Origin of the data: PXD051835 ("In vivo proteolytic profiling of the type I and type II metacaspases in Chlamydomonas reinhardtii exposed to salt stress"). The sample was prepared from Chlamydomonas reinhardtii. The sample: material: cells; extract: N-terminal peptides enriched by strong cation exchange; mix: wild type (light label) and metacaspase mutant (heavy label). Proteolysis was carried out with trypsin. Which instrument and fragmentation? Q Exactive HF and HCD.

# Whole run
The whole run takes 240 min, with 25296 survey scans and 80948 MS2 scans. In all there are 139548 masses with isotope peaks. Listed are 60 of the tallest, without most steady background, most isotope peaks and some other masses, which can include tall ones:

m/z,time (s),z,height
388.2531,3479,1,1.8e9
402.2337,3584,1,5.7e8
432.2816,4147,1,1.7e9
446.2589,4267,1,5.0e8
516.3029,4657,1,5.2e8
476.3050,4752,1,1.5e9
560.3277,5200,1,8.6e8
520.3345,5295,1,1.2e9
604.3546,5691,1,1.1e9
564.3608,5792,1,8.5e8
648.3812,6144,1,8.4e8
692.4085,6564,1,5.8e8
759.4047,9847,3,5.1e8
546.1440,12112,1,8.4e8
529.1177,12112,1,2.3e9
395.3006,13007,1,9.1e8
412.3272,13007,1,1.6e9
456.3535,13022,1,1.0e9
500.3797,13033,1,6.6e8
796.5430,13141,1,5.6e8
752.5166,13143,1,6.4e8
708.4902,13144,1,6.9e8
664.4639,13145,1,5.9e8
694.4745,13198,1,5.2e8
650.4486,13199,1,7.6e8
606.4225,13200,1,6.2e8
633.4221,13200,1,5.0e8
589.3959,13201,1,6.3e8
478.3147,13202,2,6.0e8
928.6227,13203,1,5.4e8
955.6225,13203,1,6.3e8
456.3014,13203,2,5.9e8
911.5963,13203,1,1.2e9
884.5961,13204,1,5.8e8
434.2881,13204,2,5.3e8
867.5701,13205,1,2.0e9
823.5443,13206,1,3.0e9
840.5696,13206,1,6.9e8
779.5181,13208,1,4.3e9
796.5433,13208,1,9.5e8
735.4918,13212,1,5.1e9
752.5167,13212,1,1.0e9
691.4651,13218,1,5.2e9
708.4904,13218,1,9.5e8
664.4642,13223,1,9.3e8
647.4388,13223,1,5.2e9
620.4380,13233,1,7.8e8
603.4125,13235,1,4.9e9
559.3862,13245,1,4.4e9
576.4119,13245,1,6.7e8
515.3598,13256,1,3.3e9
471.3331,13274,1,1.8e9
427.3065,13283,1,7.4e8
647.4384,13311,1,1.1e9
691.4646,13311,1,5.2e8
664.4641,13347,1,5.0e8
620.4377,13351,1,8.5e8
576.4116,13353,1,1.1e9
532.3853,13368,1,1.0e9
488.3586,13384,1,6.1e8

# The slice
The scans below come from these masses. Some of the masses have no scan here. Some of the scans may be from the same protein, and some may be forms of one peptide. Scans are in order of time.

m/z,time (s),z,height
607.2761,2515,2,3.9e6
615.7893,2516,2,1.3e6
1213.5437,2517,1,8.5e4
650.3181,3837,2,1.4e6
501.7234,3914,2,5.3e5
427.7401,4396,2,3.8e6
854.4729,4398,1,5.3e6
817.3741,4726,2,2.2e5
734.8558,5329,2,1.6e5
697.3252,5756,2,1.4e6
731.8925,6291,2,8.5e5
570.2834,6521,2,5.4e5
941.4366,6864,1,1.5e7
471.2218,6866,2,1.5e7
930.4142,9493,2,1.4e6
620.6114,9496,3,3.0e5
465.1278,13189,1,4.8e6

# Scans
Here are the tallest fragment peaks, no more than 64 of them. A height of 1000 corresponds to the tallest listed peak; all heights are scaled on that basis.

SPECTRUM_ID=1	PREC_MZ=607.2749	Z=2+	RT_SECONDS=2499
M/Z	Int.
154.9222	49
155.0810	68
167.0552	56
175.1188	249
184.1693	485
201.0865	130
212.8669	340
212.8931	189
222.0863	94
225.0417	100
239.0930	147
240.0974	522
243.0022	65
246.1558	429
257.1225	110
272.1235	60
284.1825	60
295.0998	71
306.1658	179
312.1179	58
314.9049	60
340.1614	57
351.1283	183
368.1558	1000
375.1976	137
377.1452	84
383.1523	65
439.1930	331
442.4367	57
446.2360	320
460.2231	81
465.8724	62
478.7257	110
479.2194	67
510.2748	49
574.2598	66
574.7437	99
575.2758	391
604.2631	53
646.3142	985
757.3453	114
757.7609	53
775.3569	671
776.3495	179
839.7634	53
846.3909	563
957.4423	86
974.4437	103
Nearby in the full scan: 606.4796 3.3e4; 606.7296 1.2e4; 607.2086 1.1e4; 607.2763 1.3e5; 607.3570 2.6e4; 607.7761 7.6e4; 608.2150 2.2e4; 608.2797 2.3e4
Interpreted peaks: 175.12 y1; 201.09 AE internal; 222.09 b2-H2O; 240.10 b2; 246.16 y2; 257.12 QQ internal; 272.12 AEA internal; 340.16 a3; 351.13 b3-NH3; 368.16 b3; 375.20 y3; 439.19 b4; 446.24 y4; 478.73 y9-H2O²⁺; 479.22 y9-NH3²⁺; 575.28 y5; 646.31 y6; 757.35 y7-H2O; 775.36 y7; 846.39 y8; 974.44 y9
Best match: (pyro)-QQQAEAEAEAR
How sure: 0.99
From: Uncharacterized protein (CHLRE_12g551100v5, A0A2K3D656)

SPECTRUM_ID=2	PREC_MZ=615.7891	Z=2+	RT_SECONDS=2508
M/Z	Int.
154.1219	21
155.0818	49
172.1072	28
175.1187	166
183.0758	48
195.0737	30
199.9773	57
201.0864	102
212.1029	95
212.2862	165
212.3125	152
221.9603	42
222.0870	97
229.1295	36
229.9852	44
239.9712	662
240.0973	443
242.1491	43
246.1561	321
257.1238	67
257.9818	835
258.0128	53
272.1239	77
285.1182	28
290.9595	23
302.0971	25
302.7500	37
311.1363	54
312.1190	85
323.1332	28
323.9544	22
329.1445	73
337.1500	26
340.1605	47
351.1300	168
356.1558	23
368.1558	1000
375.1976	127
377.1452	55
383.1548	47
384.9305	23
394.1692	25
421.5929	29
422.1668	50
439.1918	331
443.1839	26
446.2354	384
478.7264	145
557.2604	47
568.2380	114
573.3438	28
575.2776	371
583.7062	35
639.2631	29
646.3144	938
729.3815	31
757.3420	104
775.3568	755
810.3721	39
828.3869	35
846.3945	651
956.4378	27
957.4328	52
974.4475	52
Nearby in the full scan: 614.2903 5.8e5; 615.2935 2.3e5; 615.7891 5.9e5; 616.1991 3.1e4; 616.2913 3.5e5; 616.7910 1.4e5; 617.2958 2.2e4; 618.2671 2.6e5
Against scan 1, this peptide measures about 17.03 Da heavier. Recurring here: that scan's y2, y3, y4, y5, y6, y7, y8 and y9. Shifted by that mass: scan 1's b2 to 257.12.
Interpreted peaks: 175.12 y1; 183.08 AE-H2O internal; 201.09 AE internal; 229.13 a2; 240.10 b2-NH3; 246.16 y2; 257.12 b2; 272.12 AEA internal; 311.14 QAE-H2O internal; 329.14 QAE internal; 368.16 b3-NH3; 375.20 y3; 439.19 b4-NH3; 446.24 y4; 478.73 y9-H2O²⁺; 568.24 b5-NH3; 575.28 y5; 646.31 y6; 757.34 y7-H2O; 775.36 y7; 828.39 y8-H2O; 846.39 y8; 956.44 y9-H2O; 957.43 y9-NH3; 974.45 y9
Best match: QQQAEAEAEAR
How sure: 0.99
From: Uncharacterized protein (CHLRE_12g551100v5, A0A2K3D656)

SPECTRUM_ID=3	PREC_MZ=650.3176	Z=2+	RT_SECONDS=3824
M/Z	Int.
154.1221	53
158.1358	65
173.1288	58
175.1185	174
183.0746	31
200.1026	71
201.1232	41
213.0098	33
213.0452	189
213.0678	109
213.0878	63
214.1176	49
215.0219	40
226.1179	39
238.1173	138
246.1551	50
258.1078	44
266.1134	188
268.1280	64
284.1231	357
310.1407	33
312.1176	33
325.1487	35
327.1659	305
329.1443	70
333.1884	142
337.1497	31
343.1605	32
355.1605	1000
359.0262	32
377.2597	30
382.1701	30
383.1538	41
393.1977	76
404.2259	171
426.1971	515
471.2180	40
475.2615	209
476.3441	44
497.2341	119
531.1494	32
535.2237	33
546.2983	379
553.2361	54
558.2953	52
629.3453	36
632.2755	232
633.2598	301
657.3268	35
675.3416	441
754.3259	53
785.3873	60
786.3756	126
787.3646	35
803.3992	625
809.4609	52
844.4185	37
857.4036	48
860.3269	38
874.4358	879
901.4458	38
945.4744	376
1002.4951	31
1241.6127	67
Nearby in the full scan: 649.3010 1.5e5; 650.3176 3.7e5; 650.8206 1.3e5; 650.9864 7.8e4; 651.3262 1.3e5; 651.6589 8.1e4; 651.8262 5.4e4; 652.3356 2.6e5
Interpreted peaks: 175.12 y1; 200.10 AQ internal; 213.09 b2; 214.12 AAA internal; 246.16 y2; 258.11 QE internal; 266.11 b3-H2O; 284.12 b3; 327.17 a4; 329.14 AQE internal; 333.19 y3; 337.15 b4-H2O; 343.16 EAAA internal; 355.16 b4; 393.20 y8-H2O²⁺; 404.23 y4; 426.20 b5; 475.26 y5; 497.23 b6; 546.30 y6; 657.33 y7-H2O; 675.34 y7; 785.39 y8-H2O; 786.38 y8-NH3; 803.40 y8; 857.40 y9-NH3; 874.44 y9; 945.47 y10
Best match: (pyro)-QTAAAAQEAAASAR
How sure: 0.99
From: TATA element modulatory factor 1 TATA binding domain-containing protein (CHLRE_03g187000v5, A0A2K3DY39)

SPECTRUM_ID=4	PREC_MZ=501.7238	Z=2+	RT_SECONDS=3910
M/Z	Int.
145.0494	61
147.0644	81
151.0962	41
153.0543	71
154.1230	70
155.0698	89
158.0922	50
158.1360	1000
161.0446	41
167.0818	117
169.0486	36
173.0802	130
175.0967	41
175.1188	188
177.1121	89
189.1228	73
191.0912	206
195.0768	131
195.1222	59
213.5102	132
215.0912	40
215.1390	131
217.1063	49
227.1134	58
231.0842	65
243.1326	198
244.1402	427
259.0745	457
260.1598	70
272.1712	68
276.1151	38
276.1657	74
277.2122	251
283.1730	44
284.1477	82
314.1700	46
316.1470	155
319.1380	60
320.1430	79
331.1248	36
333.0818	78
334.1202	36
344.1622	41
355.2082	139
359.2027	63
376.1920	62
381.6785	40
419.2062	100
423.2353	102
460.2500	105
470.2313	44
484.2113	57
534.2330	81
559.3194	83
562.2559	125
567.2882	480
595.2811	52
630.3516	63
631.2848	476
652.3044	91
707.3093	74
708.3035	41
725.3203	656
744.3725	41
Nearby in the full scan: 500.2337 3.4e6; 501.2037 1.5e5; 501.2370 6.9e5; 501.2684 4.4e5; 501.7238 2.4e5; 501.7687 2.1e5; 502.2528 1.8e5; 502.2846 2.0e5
Interpreted peaks: 158.09 y1-NH3; 175.12 y1; 195.08 b2-CH4SO; 259.07 b2; 272.17 y2; 284.15 y5-CH4SO²⁺; 316.15 y5²⁺; 344.16 a3; 355.21 y3-CH4SO; 419.21 y3; 534.23 y4; 567.29 y5-CH4SO; 631.28 y5; 744.37 y6
Best match: (pyro)-QM(ox)IPDM(ox)PR
How sure: 0.99
From: SAM domain-containing protein (CHLRE_10g419950v5, A0A2K3D937)

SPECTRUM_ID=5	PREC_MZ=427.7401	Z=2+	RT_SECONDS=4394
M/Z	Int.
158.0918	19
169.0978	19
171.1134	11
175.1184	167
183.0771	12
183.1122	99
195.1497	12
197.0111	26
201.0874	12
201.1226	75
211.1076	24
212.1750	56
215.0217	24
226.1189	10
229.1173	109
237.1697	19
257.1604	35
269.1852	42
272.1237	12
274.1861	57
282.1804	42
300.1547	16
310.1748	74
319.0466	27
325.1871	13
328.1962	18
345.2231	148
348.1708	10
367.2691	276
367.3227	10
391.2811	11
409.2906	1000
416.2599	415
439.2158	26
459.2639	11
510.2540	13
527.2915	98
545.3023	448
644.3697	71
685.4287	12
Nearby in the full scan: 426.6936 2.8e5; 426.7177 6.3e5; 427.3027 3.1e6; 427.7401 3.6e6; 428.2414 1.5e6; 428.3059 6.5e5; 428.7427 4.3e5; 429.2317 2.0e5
Interpreted peaks: 158.09 y1-NH3; 171.11 AV internal; 175.12 y1; 183.08 EA-H2O internal; 183.11 a2; 201.09 EA internal; 201.12 VE-CO internal; 211.11 b2; 229.12 VE internal; 257.16 y2-NH3; 272.12 EAA internal; 274.19 y2; 282.18 a3; 300.15 VEA internal; 310.17 b3; 328.20 y3-NH3; 345.22 y3; 416.26 y4; 439.22 b4; 510.25 b5; 527.29 y5-H2O; 545.30 y5; 644.37 y6
Best match: (pyro)-QVVEAAVR
How sure: 0.99
From: DUF7605 domain-containing protein (CHLRE_06g278087v5, A0A2K3DNT0)

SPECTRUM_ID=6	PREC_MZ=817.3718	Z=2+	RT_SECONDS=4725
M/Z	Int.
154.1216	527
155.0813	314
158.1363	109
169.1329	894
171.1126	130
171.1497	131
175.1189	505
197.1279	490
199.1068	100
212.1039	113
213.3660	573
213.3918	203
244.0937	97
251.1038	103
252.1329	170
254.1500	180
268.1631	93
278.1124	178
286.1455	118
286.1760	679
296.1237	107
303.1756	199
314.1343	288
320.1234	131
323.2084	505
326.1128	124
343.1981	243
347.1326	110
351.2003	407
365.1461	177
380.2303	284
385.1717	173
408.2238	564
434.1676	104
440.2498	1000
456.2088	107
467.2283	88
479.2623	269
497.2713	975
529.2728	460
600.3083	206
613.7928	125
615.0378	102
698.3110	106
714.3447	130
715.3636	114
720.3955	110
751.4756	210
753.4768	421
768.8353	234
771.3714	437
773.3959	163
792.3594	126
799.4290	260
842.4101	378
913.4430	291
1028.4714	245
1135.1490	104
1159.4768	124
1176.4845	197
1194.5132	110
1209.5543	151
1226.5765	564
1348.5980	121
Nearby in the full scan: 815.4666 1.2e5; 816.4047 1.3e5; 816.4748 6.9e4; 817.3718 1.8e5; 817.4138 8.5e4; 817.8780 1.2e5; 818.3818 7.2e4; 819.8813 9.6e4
Interpreted peaks: no assignments
Best match: unidentified

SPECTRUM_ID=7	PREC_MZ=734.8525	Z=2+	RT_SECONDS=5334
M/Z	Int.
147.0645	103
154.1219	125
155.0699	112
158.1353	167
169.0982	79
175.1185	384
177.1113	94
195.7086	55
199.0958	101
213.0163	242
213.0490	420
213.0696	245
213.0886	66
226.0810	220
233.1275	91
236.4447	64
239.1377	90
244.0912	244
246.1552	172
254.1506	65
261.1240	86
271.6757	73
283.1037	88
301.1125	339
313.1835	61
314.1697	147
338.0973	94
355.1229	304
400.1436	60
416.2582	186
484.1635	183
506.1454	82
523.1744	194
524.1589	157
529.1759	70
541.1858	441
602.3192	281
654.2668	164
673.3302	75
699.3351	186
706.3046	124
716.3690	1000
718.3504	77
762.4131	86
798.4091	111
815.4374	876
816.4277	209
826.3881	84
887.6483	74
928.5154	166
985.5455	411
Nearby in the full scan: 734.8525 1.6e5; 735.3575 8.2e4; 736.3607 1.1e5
Interpreted peaks: 175.12 y1; 213.09 a2; 226.08 EN-H2O internal; 244.09 EN internal; 246.16 y2; 283.10 NEG-H2O internal; 301.11 NEG internal; 338.10 b3-NH3; 355.12 b3; 416.26 y4; 484.16 b4; 523.17 b5-H2O; 524.16 b5-NH3; 541.19 b5; 602.32 y6; 654.27 b6; 699.34 y7-NH3; 716.37 y7; 798.41 y8-NH3; 815.44 y8; 928.52 y9; 985.55 y10
Best match: (pyro)-QENEGLVNGEGIAR
How sure: 0.99
From: Enhancer of polycomb-like protein (CHLRE_03g196400v5, A0A2K3DYQ1)

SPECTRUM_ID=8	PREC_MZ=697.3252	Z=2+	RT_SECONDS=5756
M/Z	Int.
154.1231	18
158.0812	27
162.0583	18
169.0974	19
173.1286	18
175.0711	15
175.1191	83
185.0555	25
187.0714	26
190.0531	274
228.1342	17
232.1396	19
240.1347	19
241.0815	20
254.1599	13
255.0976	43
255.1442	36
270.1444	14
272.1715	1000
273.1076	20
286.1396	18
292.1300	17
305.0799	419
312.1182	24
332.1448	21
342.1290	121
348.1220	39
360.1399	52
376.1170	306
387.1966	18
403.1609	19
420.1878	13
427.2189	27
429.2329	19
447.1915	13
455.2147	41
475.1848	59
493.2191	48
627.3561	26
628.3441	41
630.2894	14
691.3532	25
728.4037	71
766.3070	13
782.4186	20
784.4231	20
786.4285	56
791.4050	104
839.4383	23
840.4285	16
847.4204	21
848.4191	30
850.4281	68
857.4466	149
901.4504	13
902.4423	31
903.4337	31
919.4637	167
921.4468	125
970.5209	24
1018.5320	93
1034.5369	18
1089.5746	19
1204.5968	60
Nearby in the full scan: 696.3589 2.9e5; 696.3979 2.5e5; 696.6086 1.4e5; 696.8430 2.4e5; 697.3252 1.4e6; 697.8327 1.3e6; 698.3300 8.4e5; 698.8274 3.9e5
Interpreted peaks: 162.06 a1; 175.12 y1; 187.07 DA internal; 190.05 b1; 228.13 VQ internal; 241.08 b2-CH4SO; 254.16 y2-H2O; 255.14 y2-NH3; 272.17 y2; 286.14 DAV internal; 292.13 QY internal; 305.08 b2; 312.12 b3-CH4SO; 348.12 a3; 376.12 b3; 387.20 y3; 420.19 QYQ internal; 447.19 a4; 475.18 b4; 628.34 y5; 766.31 b6; 791.41 y6; 901.45 y7-H2O; 902.44 y7-NH3; 919.46 y7; 1018.53 y8; 1089.57 y9; 1204.60 y10
Best match: (ac)-M(ox)DAVQYQLDPR
How sure: 0.99
From: Protein kinase domain-containing protein (CHLRE_17g717100v5, A0A2K3CQ32)

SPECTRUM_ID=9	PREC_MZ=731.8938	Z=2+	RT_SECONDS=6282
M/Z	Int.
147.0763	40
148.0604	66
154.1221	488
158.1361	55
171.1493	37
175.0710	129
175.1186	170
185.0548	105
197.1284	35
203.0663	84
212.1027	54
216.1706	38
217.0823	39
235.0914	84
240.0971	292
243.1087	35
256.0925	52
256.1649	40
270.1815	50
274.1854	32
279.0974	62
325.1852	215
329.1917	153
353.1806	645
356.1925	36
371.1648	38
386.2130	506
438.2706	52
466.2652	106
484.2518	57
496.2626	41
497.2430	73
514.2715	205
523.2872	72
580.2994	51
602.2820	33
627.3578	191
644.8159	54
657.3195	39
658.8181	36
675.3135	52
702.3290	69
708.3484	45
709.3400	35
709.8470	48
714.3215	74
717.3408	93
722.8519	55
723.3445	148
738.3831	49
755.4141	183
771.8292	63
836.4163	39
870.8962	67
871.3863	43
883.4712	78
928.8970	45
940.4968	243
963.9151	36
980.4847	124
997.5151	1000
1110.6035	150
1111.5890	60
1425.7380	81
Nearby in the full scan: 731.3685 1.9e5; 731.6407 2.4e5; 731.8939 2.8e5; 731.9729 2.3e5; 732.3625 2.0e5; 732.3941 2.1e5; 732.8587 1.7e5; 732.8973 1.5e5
Interpreted peaks: 175.12 y1; 212.10 a2; 240.10 b2; 243.11 GGQ internal; 325.19 a3; 329.19 y3; 353.18 b3; 356.19 LGGQ internal; 371.16 GGQQ internal; 386.21 y4; 438.27 a4; 466.27 b4; 497.24 y5-NH3; 514.27 y5; 523.29 b5; 627.36 y6; 738.38 y7-NH3; 755.41 y7; 836.42 b8; 883.47 y8; 940.50 y9; 980.48 y10-NH3; 997.52 y10; 1110.60 y11
Best match: (pyro)-QQLLGGQQLQGPGR
How sure: 0.99
From: SBP-type domain-containing protein (CHLRE_01g070932v5, A0A2K3E8I6)

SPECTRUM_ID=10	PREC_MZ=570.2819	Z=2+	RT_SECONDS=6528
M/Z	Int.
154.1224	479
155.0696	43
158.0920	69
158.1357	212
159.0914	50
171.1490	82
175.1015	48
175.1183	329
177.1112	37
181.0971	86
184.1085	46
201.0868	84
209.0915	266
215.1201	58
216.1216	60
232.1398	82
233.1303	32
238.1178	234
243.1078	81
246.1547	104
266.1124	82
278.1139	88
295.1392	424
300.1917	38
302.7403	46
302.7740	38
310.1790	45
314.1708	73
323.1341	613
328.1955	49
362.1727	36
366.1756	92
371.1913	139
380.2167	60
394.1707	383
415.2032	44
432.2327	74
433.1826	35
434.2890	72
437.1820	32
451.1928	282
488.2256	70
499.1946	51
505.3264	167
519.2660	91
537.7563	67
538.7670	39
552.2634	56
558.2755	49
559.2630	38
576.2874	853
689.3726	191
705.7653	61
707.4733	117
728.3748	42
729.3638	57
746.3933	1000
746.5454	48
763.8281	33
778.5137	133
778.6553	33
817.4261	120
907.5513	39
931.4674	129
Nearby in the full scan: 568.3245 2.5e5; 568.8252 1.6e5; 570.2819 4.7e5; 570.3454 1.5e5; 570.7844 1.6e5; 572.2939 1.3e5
Interpreted peaks: 158.09 y1-NH3; 159.09 Imm-W; 175.12 y1; 181.10 a2; 209.09 b2; 238.12 a3; 243.11 GGAG internal; 246.15 y2; 266.11 b3; 295.14 a4; 323.13 b4; 366.18 a5; 394.17 b5; 415.20 y3-NH3; 432.23 y3; 433.18 b6-H2O; 451.19 b6; 519.27 y4; 558.28 y5-H2O; 559.26 y5-NH3; 576.29 y5; 689.37 y6; 728.37 y7-H2O; 729.36 y7-NH3; 746.39 y7; 817.43 y8; 931.47 y10
Best match: (pyro)-QPGGAGLGSWAR
How sure: 0.99
From: SBP-type domain-containing protein (CHLRE_01g070932v5, A0A2K3E8I6)

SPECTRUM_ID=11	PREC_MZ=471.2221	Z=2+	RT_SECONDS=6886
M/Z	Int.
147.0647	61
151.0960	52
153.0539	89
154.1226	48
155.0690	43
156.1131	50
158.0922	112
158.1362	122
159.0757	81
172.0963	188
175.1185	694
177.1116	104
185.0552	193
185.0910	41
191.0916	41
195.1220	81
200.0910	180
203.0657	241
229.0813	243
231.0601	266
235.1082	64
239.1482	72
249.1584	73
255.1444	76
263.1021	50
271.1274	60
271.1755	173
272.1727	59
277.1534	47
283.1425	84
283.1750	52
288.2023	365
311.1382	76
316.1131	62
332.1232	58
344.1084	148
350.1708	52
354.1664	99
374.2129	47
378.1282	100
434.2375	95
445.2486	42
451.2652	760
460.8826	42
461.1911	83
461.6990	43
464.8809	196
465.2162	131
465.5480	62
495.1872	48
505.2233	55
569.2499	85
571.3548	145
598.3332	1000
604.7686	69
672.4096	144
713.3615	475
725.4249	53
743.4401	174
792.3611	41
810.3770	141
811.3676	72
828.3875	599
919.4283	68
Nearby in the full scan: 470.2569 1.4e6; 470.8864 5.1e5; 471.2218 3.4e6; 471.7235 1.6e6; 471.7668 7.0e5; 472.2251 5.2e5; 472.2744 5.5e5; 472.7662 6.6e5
Interpreted peaks: 158.09 y1-NH3; 175.12 y1; 203.07 DD-CO internal; 229.08 b2; 231.06 DD internal; 235.11 DF-CO internal; 249.16 YL-CO internal; 263.10 DF internal; 271.18 y2-NH3; 277.15 YL internal; 283.14 FY-CO internal; 288.20 y2; 311.14 FY internal; 316.11 a3; 344.11 b3; 378.13 DDF internal; 434.24 y3-NH3; 451.27 y3; 598.33 y4; 713.36 y5; 810.38 y6-H2O; 811.37 y6-NH3; 828.39 y6
Best match: (ac)-ADDFYLR
How sure: 0.99
From: Uncharacterized protein (CHLRE_09g392692v5, A8J073)

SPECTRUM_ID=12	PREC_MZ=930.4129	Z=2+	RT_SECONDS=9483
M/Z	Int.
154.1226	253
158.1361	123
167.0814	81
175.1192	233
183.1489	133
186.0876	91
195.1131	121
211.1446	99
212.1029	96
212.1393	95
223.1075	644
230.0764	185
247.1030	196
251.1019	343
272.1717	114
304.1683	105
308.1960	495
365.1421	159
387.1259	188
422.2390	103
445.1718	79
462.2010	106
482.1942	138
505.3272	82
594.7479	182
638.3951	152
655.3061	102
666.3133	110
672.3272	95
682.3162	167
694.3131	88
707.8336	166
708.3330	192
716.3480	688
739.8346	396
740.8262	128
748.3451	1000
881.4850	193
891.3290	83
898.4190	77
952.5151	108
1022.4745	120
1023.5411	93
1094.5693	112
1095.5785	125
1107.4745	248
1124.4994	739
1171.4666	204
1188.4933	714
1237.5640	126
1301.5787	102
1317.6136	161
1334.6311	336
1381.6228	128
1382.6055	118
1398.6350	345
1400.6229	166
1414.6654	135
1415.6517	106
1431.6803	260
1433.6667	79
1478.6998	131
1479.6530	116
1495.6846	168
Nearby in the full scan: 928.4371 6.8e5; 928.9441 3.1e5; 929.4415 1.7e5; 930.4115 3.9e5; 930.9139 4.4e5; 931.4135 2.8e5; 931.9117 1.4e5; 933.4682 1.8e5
Interpreted peaks: 223.11 a2; 230.08 y2-NH3; 247.10 y2; 251.10 b2; 308.20 PPL internal; 365.14 b3; 422.24 NPPL internal; 445.17 b4-NH3; 462.20 b4; 655.31 b6-NH3; 672.33 b6; 891.33 y8; 898.42 p-CH4SO²⁺; 1124.50 y11-CH4SO; 1171.47 y11-NH3; 1188.49 y11; 1301.58 y12; 1334.63 y13-CH4SO; 1381.62 y13-NH3; 1382.61 b12-H2O; 1398.64 y13; 1400.62 b12; 1431.68 y14-CH4SO; 1478.70 b14-CH4SO; 1495.68 y14
Best match: SYNPPLPSIFM(ox)DAAANN, carrying a sodium ion in place of a proton (+21.982 Da) at an undetermined site
How sure: 0.90
From: Glutamyl-tRNA reductase binding protein (GluTRBP, E9N731)

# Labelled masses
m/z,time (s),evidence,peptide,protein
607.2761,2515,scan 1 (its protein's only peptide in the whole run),(pyro)-QQQAEAEAEAR,Uncharacterized protein (A0A2K3D656) (rests on one peptide)
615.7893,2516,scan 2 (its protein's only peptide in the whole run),QQQAEAEAEAR,Uncharacterized protein (A0A2K3D656) (rests on one peptide)
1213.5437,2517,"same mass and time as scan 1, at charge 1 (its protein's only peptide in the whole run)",(pyro)-QQQAEAEAEAR,Uncharacterized protein (A0A2K3D656) (rests on one peptide)
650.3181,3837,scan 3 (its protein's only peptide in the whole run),(pyro)-QTAAAAQEAAASAR,TATA element modulatory factor 1 TATA binding domain-containing protein (A0A2K3DY39) (rests on one peptide)
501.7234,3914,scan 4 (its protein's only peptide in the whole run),(pyro)-QM(ox)IPDM(ox)PR,SAM domain-containing protein (A0A2K3D937) (rests on one peptide)
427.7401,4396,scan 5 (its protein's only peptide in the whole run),(pyro)-QVVEAAVR,DUF7605 domain-containing protein (A0A2K3DNT0) (rests on one peptide)
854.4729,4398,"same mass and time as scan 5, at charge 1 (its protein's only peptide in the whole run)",(pyro)-QVVEAAVR,DUF7605 domain-containing protein (A0A2K3DNT0) (rests on one peptide)
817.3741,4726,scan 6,unlabelled,-
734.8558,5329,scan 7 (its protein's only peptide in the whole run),(pyro)-QENEGLVNGEGIAR,Enhancer of polycomb-like protein (A0A2K3DYQ1) (rests on one peptide)
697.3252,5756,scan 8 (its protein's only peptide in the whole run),(ac)-M(ox)DAVQYQLDPR,Protein kinase domain-containing protein (A0A2K3CQ32) (rests on one peptide)
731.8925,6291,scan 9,(pyro)-QQLLGGQQLQGPGR,SBP-type domain-containing protein (A0A2K3E8I6)
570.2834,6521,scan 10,(pyro)-QPGGAGLGSWAR,SBP-type domain-containing protein (A0A2K3E8I6)
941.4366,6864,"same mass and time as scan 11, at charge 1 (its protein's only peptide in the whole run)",(ac)-ADDFYLR,Uncharacterized protein (A8J073) (rests on one peptide)
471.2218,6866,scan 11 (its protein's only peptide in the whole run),(ac)-ADDFYLR,Uncharacterized protein (A8J073) (rests on one peptide)
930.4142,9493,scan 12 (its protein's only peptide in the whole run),SYNPPLPSIFM(ox)DAAANN + a sodium ion in place of a proton (+21.982 Da) (site open),GluTRBP (rests on one peptide)
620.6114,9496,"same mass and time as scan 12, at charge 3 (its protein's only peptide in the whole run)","SYNPPLPSIFM(ox)DAAANN plus a sodium ion in place of a proton (+21.982 Da), site not determined",GluTRBP (rests on one peptide)
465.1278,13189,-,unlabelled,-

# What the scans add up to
- Scans 9 and 10: 2 peptides of SBP-type domain-containing protein (CHLRE_01g070932v5, A0A2K3E8I6). These scans cover residues 316-327 and 704-717 of its 2043 residues.